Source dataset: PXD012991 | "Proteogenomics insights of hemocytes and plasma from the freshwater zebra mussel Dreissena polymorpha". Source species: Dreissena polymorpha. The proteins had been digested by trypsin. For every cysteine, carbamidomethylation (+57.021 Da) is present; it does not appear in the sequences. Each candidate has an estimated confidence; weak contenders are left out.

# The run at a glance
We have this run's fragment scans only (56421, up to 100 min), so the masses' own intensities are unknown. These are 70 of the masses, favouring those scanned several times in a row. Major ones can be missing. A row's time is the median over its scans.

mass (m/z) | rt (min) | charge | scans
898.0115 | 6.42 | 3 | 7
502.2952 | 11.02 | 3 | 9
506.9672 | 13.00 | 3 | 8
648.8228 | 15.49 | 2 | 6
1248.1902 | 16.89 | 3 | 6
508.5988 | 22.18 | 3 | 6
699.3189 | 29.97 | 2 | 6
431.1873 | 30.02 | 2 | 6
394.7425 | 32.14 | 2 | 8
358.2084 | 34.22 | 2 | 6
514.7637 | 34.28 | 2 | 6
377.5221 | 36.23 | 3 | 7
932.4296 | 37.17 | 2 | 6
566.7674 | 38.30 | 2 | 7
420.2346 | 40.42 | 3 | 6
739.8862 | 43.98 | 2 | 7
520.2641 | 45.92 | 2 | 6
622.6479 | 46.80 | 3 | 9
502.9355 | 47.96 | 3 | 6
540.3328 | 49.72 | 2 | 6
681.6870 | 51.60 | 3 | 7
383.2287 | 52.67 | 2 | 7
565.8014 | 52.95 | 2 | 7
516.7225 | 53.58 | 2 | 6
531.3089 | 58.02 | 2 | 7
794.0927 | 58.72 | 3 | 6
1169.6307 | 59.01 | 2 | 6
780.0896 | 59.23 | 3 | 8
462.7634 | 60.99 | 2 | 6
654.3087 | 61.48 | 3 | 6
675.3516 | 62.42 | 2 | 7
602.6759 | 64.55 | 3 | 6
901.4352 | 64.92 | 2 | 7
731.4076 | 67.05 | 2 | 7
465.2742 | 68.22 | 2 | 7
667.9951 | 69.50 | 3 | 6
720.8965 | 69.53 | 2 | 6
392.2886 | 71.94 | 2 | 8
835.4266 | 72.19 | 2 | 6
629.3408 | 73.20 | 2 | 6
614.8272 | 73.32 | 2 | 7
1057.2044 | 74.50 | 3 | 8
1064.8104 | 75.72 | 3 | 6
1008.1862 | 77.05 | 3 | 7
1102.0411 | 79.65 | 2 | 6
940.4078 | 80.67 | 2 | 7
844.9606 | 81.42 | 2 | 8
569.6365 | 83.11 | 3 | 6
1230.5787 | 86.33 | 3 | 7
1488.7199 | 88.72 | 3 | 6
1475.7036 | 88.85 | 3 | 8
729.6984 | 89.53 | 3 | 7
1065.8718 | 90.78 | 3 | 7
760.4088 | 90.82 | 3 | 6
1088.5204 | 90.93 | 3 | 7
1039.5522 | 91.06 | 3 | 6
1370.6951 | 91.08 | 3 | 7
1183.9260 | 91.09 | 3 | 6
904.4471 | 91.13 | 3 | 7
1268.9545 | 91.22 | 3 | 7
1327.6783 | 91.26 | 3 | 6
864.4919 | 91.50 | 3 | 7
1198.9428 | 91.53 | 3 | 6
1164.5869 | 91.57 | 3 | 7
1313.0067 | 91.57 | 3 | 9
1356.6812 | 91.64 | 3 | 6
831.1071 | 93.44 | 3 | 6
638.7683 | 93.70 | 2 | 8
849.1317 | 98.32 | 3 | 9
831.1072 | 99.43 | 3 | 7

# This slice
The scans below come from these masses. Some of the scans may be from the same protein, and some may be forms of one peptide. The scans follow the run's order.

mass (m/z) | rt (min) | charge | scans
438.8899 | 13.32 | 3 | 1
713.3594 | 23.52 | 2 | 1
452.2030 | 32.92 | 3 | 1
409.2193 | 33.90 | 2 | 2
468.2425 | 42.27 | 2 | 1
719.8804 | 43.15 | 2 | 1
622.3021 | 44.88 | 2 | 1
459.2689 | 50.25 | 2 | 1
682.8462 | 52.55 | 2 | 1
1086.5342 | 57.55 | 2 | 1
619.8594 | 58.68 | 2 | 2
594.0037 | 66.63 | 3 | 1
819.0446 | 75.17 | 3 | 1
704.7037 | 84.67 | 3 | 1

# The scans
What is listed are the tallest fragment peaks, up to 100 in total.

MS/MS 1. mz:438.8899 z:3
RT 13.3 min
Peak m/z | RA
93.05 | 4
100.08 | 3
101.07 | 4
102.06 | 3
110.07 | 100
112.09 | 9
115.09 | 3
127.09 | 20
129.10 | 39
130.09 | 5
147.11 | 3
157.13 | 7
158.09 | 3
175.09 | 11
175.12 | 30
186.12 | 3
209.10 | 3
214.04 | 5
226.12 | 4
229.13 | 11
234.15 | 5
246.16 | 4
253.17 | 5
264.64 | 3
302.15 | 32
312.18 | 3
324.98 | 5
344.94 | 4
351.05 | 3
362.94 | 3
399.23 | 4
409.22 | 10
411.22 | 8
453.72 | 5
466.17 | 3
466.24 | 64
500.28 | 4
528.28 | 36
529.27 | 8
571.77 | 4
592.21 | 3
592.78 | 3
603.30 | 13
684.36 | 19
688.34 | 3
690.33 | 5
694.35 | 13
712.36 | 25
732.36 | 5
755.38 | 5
Annotation:
175.12  y1 +R
246.16  y2 +A
409.22  y3 +Y
466.24  y4 +G
603.30  y5 +H
302.15  y5^2
690.33  y6 +S
399.23  b3 +IRE
528.28  b4 +E
264.64  b4^2
712.36  b6 +PS
453.72  b8^2 +HG
158.09  y1-17
229.13  y2-17
592.78  y10-17^2
253.17  b2-17
127.09  b2-17^2
694.35  b6-18
500.28  a4
684.36  a6
102.06  imm E
110.07  imm H
112.09  imm R-17
Peptide: IREEPSHGYAR
How sure: 99%

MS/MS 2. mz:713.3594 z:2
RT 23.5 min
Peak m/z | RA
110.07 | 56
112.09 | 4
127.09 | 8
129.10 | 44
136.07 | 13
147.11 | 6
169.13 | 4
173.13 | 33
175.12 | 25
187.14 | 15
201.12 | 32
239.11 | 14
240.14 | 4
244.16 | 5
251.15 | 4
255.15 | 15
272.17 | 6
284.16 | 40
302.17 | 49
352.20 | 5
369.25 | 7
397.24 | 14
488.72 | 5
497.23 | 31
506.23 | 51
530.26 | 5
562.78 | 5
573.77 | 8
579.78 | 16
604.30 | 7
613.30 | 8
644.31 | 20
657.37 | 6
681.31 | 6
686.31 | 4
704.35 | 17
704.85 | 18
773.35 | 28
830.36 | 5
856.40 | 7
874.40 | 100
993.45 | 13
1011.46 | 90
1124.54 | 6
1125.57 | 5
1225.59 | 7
Annotation:
175.12  y1 +R
272.17  y2 +P
644.31  y6
773.35  y7 +E
874.40  y8 +T
1011.46  y9 +H
506.23  y9^2
1124.54  y10 +I
562.78  y10^2
1225.59  y11 +T
613.30  y11^2
201.12  b2 +SL
302.17  b3 +T
255.15  y2-17
856.40  y8-18
604.30  y11-18^2
284.16  b3-18
397.24  b4-18
993.45  b9-17
173.13  a2
704.35  p-18^2
239.11  internal HT
251.15  internal IH
352.20  internal TIH
110.07  imm H
112.09  imm R-17
704.85  p-18^2 iso1
Peptide: SLTIHTENNGSPR
How sure: 99%

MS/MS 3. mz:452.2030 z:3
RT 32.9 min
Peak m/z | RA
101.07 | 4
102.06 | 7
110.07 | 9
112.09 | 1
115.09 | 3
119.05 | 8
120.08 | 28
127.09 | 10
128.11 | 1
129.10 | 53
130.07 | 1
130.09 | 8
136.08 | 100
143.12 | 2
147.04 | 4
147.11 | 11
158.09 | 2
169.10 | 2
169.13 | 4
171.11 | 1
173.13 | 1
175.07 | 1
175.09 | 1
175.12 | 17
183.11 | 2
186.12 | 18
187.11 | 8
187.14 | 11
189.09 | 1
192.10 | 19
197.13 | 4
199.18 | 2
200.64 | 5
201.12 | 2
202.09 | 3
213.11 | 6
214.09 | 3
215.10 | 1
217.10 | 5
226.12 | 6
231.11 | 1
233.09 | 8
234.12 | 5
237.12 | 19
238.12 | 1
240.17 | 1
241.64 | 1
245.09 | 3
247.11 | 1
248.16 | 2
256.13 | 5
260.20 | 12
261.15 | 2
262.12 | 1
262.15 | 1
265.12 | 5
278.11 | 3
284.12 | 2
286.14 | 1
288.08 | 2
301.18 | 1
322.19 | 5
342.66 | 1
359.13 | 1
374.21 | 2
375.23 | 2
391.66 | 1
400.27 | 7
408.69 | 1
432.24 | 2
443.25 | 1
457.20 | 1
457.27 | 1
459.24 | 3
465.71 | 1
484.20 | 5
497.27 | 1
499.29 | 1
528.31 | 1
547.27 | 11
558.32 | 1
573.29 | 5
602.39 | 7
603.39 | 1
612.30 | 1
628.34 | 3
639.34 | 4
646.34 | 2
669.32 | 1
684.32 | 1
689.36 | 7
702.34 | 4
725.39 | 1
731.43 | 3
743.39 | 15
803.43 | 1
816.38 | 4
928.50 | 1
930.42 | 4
Annotation:
175.12  y1 +R
322.19  y2 +F
459.24  y3 +H
573.29  y4 +N
702.34  y5 +E
816.38  y6 +N
408.69  y6^2
930.42  y7 +N
465.71  y7^2
278.11  b2 +YN
158.09  y1-17
684.32  y5-18
342.66  y5-18^2
457.20  y7-17^2
102.06  imm E
110.07  imm H
112.09  imm R-17
120.08  imm F
136.08  imm Y
Peptide: YNFNNENHFR
How sure: 99%

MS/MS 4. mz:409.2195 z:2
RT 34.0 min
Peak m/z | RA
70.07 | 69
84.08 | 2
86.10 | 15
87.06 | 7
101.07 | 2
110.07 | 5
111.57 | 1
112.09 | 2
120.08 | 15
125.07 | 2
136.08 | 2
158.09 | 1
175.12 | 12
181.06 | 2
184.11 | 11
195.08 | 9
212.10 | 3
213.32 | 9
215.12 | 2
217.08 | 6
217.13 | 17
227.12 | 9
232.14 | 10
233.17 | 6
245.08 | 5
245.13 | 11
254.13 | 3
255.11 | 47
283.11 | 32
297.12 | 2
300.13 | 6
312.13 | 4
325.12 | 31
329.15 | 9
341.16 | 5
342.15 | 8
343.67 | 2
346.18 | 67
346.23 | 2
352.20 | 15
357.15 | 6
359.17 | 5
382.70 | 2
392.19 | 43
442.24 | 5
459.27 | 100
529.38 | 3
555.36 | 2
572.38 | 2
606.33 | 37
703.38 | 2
Annotation:
175.12  y1 +R
232.14  y2 +G
346.18  y3 +N
459.27  y4 +I
606.33  y5 +F
703.38  y6 +P
352.20  y6^2
212.10  b2 +NP
359.17  b3 +F
158.09  y1-17
215.12  y2-17
329.15  y3-17
442.24  y4-17
195.08  b2-17
341.16  b3-18
342.15  b3-17
87.06  a1
184.11  a2
217.13  internal PF-28
245.13  internal PF
70.07  imm P
86.10  imm L/I
112.09  imm R-17
120.08  imm F
Peptide: NPFINGR
How sure: 99%

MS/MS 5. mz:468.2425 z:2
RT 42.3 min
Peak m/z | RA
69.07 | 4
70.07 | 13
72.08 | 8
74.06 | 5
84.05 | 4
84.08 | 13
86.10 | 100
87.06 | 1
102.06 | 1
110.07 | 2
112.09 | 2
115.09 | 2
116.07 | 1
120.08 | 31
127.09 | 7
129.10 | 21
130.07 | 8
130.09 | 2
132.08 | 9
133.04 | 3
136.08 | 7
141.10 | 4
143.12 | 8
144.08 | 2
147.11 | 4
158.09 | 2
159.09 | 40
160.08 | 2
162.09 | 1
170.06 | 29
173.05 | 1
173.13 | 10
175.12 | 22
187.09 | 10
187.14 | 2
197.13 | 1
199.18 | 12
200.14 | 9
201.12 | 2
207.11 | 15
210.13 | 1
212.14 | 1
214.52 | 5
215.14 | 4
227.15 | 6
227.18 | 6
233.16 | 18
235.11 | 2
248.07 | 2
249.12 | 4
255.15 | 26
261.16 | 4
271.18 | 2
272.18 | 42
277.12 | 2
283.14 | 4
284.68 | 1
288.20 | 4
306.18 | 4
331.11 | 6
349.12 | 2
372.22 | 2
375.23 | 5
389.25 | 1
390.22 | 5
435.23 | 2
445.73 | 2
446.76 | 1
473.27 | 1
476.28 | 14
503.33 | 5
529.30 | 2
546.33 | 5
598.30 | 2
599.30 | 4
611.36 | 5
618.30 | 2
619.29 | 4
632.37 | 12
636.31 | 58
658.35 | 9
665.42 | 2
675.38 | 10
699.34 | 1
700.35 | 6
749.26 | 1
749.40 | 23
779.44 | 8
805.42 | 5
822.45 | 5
Annotation:
175.12  y1 +R
288.20  y2 +I
389.25  y3 +T
476.28  y4 +S
636.31  y5 +C
749.40  y6 +I
158.09  y1-17
271.18  y2-17
372.22  y3-17
618.30  y5-18
619.29  y5-17
272.18  a2
187.14  internal TI-28
197.13  internal TI-18
215.14  internal TI
248.07  internal CS
331.11  internal CST-18
349.12  internal CST
74.06  imm T
86.10  imm L/I
112.09  imm R-17
133.04  imm C(cam)
159.09  imm W
Peptide: WICSTIR
How sure: 99%

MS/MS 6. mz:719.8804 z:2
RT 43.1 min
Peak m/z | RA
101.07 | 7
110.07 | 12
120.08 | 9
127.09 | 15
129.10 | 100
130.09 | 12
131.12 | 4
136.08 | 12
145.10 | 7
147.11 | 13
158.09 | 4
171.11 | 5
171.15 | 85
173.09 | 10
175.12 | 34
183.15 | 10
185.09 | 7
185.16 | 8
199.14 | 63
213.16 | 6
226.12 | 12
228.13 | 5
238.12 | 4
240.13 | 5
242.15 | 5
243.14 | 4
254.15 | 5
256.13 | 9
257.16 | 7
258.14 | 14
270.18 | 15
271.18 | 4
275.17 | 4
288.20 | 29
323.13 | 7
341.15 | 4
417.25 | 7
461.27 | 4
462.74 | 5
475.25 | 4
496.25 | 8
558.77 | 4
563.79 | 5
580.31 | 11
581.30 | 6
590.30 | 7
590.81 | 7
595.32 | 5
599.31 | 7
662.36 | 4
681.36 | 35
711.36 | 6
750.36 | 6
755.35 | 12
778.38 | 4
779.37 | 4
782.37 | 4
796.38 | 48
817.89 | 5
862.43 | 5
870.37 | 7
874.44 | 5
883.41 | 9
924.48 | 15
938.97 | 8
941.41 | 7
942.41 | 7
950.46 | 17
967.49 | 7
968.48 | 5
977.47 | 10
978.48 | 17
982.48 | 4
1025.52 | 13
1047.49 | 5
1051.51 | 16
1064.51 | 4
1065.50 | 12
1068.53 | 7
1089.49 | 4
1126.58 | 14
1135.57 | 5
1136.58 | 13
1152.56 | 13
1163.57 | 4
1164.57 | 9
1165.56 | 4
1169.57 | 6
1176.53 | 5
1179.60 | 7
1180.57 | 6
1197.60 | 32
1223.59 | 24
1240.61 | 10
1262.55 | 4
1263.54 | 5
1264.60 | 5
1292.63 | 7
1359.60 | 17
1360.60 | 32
Annotation: none
Peptide: not identified

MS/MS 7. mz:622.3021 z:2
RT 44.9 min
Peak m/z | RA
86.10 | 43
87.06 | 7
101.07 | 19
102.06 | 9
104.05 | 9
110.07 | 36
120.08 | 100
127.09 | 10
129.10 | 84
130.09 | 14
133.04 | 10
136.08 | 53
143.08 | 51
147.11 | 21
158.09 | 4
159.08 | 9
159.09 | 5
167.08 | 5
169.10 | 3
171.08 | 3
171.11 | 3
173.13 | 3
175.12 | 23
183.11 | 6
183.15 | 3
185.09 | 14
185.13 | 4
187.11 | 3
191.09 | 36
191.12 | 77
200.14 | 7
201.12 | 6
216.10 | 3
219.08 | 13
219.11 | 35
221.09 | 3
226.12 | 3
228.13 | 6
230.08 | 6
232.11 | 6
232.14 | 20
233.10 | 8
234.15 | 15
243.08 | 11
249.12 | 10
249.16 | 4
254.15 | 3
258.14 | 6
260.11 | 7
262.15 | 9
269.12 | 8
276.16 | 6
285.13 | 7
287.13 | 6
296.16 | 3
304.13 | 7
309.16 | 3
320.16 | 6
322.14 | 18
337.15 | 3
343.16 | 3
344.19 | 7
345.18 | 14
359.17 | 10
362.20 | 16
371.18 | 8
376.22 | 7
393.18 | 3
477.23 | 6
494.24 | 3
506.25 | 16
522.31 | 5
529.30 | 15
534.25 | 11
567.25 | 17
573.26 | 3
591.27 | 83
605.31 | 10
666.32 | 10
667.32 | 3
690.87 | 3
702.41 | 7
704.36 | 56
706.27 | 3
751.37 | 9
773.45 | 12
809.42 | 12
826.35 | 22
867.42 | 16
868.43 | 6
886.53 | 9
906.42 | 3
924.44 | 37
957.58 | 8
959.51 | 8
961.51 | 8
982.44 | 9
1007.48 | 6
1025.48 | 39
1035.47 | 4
Annotation:
147.11  y1 +K
234.15  y2 +S
362.20  y3 +Q
477.23  y4 +D
534.25  y5 +G
591.27  y6 +G
704.36  y7 +L
867.42  y8 +Y
924.44  y9 +G
1025.48  y10 +T
219.11  b2 +AF
320.16  b3 +T
129.10  y1-18
130.09  y1-17
344.19  y3-18
345.18  y3-17
573.26  y6-18
287.13  y6-18^2
906.42  y9-18
1007.48  y10-18
359.17  b4-18
191.12  a2
171.11  internal LG
216.10  internal QS
221.09  internal GY
228.13  internal LGG
230.08  internal GGD
249.12  internal FT
304.13  internal TGY-18
322.14  internal TGY
343.16  internal LGGD
86.10  imm L/I
101.07  imm Q
120.08  imm F
136.08  imm Y
Peptide: AFTGYLGGDQSK
How sure: 99%
Probable co-eluting peptide: ASQALAVNISAAK (2+), giving b2 159.08, y4 376.22, y8 773.45, y9 886.53, y10 957.58

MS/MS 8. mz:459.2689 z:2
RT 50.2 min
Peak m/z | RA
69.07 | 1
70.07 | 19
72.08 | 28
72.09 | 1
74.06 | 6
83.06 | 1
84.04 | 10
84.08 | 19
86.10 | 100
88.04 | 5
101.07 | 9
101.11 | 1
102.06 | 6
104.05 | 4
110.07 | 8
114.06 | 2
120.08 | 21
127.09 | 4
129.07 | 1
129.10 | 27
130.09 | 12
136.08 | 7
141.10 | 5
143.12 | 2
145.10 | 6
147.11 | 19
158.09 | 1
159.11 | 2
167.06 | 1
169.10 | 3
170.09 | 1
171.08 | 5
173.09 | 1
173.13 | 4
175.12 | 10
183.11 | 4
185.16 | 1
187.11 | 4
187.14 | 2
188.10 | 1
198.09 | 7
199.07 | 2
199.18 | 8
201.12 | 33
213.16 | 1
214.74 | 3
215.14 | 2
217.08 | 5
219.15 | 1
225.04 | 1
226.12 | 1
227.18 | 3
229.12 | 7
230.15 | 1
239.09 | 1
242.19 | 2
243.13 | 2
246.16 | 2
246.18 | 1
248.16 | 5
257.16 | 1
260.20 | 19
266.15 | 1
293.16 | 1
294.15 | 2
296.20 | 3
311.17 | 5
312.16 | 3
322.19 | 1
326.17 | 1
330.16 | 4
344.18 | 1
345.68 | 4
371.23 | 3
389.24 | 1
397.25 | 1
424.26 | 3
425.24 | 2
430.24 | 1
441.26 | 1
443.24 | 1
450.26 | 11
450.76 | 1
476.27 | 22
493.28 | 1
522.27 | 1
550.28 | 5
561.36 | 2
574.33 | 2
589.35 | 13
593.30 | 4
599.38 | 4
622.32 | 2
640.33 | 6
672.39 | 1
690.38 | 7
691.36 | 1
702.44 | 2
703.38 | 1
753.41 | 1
Annotation:
147.11  y1 +K
260.20  y2 +L
389.24  y3 +E
476.27  y4 +S
589.35  y5 +I
702.44  y6 +L
129.10  y1-18
130.09  y1-17
242.19  y2-18
371.23  y3-18
198.09  b2-18
199.07  b2-17
311.17  b3-18
312.16  b3-17
424.26  b4-18
425.24  b4-17
640.33  b6-18
753.41  b7-18
101.07  a1
188.10  a2
450.26  p-18^2
450.76  p-17^2
173.13  internal SL-28
183.11  internal SL-18
199.18  internal LI-28
201.12  internal SL
215.14  internal EL-28
217.08  internal SE
227.18  internal LI
243.13  internal EL
330.16  internal ISE
84.04  imm E-18
84.08  imm K-17
86.10  imm L/I
101.11  imm K
102.06  imm E
Peptide: QSLISELK
How sure: 99%

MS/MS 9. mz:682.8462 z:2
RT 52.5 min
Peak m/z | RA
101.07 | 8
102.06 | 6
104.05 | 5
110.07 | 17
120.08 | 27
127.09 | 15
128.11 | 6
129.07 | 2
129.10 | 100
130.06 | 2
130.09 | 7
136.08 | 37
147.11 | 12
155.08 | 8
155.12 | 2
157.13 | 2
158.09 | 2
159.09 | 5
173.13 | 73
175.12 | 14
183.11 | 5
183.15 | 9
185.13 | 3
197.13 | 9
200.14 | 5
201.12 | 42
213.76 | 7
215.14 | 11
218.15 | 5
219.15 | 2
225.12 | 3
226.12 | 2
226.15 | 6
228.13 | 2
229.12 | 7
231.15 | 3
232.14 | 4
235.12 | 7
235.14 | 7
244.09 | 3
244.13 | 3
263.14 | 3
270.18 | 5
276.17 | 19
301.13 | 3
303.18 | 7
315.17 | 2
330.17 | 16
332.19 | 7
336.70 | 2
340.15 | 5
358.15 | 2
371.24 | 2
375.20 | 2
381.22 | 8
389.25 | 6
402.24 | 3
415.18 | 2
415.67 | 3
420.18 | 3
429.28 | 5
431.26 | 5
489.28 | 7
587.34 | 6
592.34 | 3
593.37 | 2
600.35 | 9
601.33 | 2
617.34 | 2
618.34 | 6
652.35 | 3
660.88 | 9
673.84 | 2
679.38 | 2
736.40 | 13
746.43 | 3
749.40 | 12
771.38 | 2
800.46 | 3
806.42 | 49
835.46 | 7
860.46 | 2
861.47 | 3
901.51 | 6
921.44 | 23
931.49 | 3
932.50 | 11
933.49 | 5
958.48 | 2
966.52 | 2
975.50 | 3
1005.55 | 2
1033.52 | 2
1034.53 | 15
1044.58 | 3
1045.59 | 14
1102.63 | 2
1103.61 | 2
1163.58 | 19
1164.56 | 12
Annotation:
175.12  y1 +R
232.14  y2 +G
303.18  y3 +A
402.24  y4 +V
489.28  y5 +S
749.40  y7 +PY
375.20  y7^2
806.42  y8 +G
921.44  y9 +D
1034.53  y10 +L
1163.58  y11 +E
201.12  b2 +TV
330.17  b3 +E
158.09  y1-17
183.11  b2-18
173.13  a2
228.13  internal VAG
315.17  internal SVAG
102.06  imm E
136.08  imm Y
Peptide: TVELDGPYSVAGR isolated at M+1
How sure: 99%

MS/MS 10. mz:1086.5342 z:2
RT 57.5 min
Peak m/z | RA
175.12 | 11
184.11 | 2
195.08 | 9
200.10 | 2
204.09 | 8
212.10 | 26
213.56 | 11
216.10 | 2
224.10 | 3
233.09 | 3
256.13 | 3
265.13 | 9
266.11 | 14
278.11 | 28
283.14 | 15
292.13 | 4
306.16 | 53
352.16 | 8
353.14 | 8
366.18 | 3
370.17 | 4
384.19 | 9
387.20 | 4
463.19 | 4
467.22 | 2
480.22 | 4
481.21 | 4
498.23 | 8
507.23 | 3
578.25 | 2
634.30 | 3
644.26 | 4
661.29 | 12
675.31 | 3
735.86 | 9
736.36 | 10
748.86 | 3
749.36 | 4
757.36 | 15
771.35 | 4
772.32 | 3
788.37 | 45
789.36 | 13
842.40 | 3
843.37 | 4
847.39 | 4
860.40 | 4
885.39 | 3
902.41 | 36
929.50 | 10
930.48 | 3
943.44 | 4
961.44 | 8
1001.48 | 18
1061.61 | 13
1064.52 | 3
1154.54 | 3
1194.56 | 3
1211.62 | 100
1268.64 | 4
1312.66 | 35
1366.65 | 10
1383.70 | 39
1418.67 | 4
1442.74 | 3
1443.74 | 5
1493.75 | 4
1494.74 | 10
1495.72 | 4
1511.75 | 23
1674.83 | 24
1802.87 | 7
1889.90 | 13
Annotation:
175.12  y1 +R
306.16  y2 +M
634.30  y6
788.37  y8 +PG
902.41  y9 +N
1001.48  y10 +V
1211.62  y12 +PI
1312.66  y13 +T
1383.70  y14 +A
1511.75  y15 +Q
1674.83  y16 +Y
1802.87  y17 +Q
1889.90  y18 +S
212.10  b2 +NP
283.14  b3 +A
370.17  b4 +S
498.23  b5 +Q
661.29  b6 +Y
789.36  b7 +Q
860.40  b8 +A
961.44  b9 +T
885.39  y9-17
1493.75  y15-18
1494.74  y15-17
195.08  b2-17
265.13  b3-18
266.11  b3-17
352.16  b4-18
353.14  b4-17
480.22  b5-18
481.21  b5-17
644.26  b6-17
771.35  b7-18
772.32  b7-17
843.37  b8-17
943.44  b9-18
1154.54  b11-17
1366.65  b13-18
184.11  a2
200.10  internal QA
216.10  internal SQ
256.13  internal PAS
292.13  internal QY
384.19  internal PASQ
675.31  internal PASQYQ
Peptide: NPASQYQATPIVNPGGGVDMR
How sure: 99%

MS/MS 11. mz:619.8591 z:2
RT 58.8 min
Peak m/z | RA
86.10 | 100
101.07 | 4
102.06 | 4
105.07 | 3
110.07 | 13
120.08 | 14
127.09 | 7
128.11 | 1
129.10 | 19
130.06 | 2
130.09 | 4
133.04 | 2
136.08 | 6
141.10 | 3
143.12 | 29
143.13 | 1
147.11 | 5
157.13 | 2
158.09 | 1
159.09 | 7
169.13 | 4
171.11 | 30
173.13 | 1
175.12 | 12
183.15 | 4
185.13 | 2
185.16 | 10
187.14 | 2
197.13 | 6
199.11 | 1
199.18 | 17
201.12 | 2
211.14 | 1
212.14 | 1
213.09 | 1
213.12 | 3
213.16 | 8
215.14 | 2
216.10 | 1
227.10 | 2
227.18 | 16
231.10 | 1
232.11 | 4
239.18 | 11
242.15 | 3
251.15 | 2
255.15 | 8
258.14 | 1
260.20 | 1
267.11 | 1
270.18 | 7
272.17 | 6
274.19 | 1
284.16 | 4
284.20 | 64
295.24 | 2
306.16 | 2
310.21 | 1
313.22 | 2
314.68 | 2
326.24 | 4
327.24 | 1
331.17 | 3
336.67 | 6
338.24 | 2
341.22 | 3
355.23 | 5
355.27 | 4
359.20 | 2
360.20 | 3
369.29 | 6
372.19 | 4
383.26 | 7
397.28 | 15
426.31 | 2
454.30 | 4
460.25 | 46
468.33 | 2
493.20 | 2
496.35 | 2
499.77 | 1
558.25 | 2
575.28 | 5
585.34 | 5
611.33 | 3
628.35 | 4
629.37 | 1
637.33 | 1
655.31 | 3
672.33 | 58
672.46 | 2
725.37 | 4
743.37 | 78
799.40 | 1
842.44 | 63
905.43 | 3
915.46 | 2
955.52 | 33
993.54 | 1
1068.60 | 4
Annotation:
175.12  y1 +R
272.17  y2 +P
359.20  y3 +S
460.25  y4 +T
575.28  y5 +D
672.33  y6 +P
336.67  y6^2
743.37  y7 +A
372.19  y7^2
842.44  y8 +V
955.52  y9 +L
1068.60  y10 +I
171.11  b2 +GI
284.20  b3 +I
397.28  b4 +L
496.35  b5 +V
158.09  y1-17
255.15  y2-17
558.25  y5-17
143.12  a2
369.29  a4
185.16  internal LV-28
199.18  internal II-28
213.09  internal PD
213.16  internal LV
227.18  internal II
326.24  internal ILV
86.10  imm L/I
Peptide: GIILVAPDTSPR
How sure: 99%

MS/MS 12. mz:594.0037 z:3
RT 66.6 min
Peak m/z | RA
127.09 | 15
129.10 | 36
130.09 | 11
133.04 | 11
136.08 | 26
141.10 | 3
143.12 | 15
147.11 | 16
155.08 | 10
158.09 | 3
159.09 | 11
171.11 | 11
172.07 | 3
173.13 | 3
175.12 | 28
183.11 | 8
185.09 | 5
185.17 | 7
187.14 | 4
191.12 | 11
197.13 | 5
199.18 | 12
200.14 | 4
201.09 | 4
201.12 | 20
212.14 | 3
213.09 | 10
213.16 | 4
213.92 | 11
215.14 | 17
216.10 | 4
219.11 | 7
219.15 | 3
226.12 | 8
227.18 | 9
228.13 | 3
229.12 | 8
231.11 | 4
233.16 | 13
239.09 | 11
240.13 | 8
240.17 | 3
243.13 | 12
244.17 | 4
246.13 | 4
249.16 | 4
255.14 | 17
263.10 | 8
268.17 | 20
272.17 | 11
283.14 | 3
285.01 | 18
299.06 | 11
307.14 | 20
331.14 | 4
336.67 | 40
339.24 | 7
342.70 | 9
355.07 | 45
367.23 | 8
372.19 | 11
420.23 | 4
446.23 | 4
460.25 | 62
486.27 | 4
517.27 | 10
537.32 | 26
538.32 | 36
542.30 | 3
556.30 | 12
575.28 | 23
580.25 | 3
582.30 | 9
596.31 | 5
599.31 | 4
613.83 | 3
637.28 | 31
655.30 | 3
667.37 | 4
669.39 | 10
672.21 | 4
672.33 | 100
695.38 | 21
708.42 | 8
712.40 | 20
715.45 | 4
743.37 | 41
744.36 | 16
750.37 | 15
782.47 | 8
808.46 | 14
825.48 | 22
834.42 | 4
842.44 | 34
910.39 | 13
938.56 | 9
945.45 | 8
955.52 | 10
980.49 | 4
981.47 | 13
Relative to scan 11, the neutral mass is about 541.29 Da heavier. The peaks in common include that scan's y4, y5, y6, y6^2, y7, y7^2, y8 and y9. Moved by the same mass: scan 11's b2 to 712.40 (b7 here), b3 to 825.48 (b8 here), b4 to 938.56 (b9 here).
Annotation:
175.12  y1 +R
272.17  y2 +P
460.25  y4 +TS
575.28  y5 +D
672.33  y6 +P
336.67  y6^2
743.37  y7 +A
372.19  y7^2
842.44  y8 +V
955.52  y9 +L
171.11  b2 +VA
542.30  b5 +AEK(+43.01)
599.31  b6 +G
712.40  b7 +I
825.48  b8 +I
938.56  b9 +L
158.09  y1-17
255.14  y2-17
655.30  y6-17
695.38  b7-17
808.46  b8-17
143.12  a2
268.17  internal VAP
Peptide: VAAEK(+43.01)GIILVAPDTSPR
How sure: 90%

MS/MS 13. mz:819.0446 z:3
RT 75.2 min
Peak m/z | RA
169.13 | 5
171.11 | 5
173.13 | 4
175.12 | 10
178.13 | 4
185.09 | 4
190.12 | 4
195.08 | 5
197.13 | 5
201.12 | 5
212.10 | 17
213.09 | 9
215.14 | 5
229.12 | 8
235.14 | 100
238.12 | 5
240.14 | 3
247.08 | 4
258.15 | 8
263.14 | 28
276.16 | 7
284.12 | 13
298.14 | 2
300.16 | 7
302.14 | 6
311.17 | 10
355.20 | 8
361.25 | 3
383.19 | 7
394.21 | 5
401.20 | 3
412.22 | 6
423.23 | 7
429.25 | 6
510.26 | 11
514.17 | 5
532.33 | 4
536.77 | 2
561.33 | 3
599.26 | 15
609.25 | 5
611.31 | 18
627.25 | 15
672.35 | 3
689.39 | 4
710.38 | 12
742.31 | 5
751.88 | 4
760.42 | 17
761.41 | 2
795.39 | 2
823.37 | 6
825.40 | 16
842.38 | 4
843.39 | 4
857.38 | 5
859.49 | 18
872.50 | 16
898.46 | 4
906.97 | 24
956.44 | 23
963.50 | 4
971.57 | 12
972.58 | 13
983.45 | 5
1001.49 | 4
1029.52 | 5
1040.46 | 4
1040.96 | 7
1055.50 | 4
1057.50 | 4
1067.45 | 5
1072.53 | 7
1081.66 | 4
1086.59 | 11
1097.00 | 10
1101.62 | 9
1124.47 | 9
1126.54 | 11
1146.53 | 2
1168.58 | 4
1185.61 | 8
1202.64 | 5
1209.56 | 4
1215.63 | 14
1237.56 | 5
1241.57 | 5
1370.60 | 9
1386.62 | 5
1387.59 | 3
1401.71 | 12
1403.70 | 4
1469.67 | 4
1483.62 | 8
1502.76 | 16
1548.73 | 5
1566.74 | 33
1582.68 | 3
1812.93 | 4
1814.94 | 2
Annotation:
276.16  y2 +EK
423.23  y3 +F
510.26  y4 +S
611.31  y5 +T
710.38  y6 +V
825.40  y7 +D
956.44  y8 +M
1126.54  y10 +GI
1241.57  y11 +D
1370.60  y12 +E
1469.67  y13 +V
1566.74  y14 +P
1040.46  y18^2
1097.00  y19^2 +L
1146.53  y20^2 +V
263.14  b2 +YV
1386.62  b12
258.15  y2-18
1548.73  y14-18
843.39  y15-18^2
235.14  a2
514.17  internal DCTH
1040.96  y18^2 iso1
Peptide: YVLDCTHPVEDGIMDVTSFEK
How sure: 99%

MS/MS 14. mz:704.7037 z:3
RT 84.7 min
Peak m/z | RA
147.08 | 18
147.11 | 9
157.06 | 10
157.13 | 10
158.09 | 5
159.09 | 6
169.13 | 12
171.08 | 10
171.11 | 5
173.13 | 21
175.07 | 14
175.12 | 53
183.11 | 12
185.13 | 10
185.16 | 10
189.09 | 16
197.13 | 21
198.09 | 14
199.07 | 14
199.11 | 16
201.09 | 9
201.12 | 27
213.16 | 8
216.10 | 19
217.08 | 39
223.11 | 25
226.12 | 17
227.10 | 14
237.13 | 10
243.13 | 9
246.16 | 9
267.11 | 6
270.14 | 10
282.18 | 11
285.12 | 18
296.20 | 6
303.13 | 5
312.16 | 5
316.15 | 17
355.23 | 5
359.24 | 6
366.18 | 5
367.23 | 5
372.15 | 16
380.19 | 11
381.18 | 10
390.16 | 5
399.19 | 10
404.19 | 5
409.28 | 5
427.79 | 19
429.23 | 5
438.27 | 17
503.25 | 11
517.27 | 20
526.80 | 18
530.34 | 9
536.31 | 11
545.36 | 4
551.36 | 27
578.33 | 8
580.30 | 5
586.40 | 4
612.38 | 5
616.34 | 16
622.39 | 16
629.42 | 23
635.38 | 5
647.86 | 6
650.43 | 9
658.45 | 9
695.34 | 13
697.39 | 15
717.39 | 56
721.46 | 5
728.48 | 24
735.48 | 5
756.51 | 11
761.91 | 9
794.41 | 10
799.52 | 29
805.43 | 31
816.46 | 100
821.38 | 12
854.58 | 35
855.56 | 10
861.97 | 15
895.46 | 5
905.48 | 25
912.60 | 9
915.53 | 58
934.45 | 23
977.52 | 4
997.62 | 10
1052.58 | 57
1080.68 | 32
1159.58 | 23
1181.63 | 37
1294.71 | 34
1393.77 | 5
Annotation:
175.12  y1 +R
404.19  y3 +ND
517.27  y4 +L
616.34  y5 +V
717.39  y6 +T
816.46  y7 +V
915.53  y8 +V
1052.58  y9 +H
526.80  y9^2
1181.63  y10 +E
1294.71  y11 +L
647.86  y11^2
1393.77  y12 +V
697.39  y12^2
761.91  y13^2 +E
805.43  y14^2 +S
861.97  y15^2 +L
905.48  y16^2 +S
175.07  b2 +SS
303.13  b3 +Q
390.16  b4 +S
503.25  b5 +L
158.09  y1-17
157.06  b2-18
285.12  b3-18
372.15  b4-18
147.08  a2
173.13  internal SL-28
183.11  internal SL-18
185.16  internal VL-28
189.09  internal SE-28
198.09  internal SQ-18
199.07  internal SE-18
201.12  internal SL
213.16  internal VL
216.10  internal SQ
217.08  internal SE
237.13  internal HV
243.13  internal LE
267.11  internal EH
316.15  internal SEV
366.18  internal EHV
380.19  internal LEH
429.23  internal LSEV
Peptide: SSQSLSEVLEHVVTVLNDR
How sure: 99%

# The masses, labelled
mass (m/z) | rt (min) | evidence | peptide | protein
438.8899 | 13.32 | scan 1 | IREEPSHGYAR | WW domain-containing protein (A0A9D4N961)
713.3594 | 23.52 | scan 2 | SLTIHTENNGSPR | Superoxide dismutase copper/zinc binding domain-containing protein (A0A9D4EWW4)
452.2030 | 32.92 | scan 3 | YNFNNENHFR | WW domain-containing protein (A0A9D4N961)
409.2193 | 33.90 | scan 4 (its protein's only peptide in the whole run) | NPFINGR | Uncharacterized protein (A0A9D4GIP1) (rests on one peptide)
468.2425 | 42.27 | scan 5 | WICSTIR | Superoxide dismutase copper/zinc binding domain-containing protein (A0A9D4EWW4)
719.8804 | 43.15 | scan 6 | unknown | -
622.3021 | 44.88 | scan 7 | AFTGYLGGDQSK | S-formylglutathione hydrolase (A0A9D4JJM2)
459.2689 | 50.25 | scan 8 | QSLISELK | IMD domain-containing protein (A0A9D4EBR3)
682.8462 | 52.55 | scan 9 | TVELDGPYSVAGR isolated at M+1 | Superoxide dismutase copper/zinc binding domain-containing protein (A0A9D4EWW4)
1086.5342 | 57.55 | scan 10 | NPASQYQATPIVNPGGGVDMR | IMD domain-containing protein (A0A9D4EBR3)
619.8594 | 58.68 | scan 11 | GIILVAPDTSPR | S-formylglutathione hydrolase (A0A9D4JJM2)
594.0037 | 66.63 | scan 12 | VAAEK(+43.01)GIILVAPDTSPR | S-formylglutathione hydrolase (A0A9D4JJM2)
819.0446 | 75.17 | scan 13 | YVLDCTHPVEDGIMDVTSFEK | Large ribosomal subunit protein eL22 (A0A9D4K0B8)
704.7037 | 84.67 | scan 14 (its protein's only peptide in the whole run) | SSQSLSEVLEHVVTVLNDR | HECT-type E3 ubiquitin transferase (A0A9D4NEX0) (rests on one peptide)

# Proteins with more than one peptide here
- Scans 1 and 3: 2 peptides of WW domain-containing protein (DPMN_014316, A0A9D4N961). These scans cover residues 261-271 and 656-665 of its 813 residues.
- Scans 2, 5 and 9: 3 peptides of Superoxide dismutase copper/zinc binding domain-containing protein (DPMN_165304, A0A9D4EWW4). These scans cover residues 413-419, 566-578 and 710-722 of its 1017 residues.
- Scans 7, 11 and 12: 3 peptides of S-formylglutathione hydrolase (DPMN_143380, A0A9D4JJM2). These scans cover residues 100-116 and 217-228 of its 312 residues.
- Scans 8 and 10: 2 peptides of IMD domain-containing protein (DPMN_177217, A0A9D4EBR3). These scans cover residues 841-869 of its 886 residues.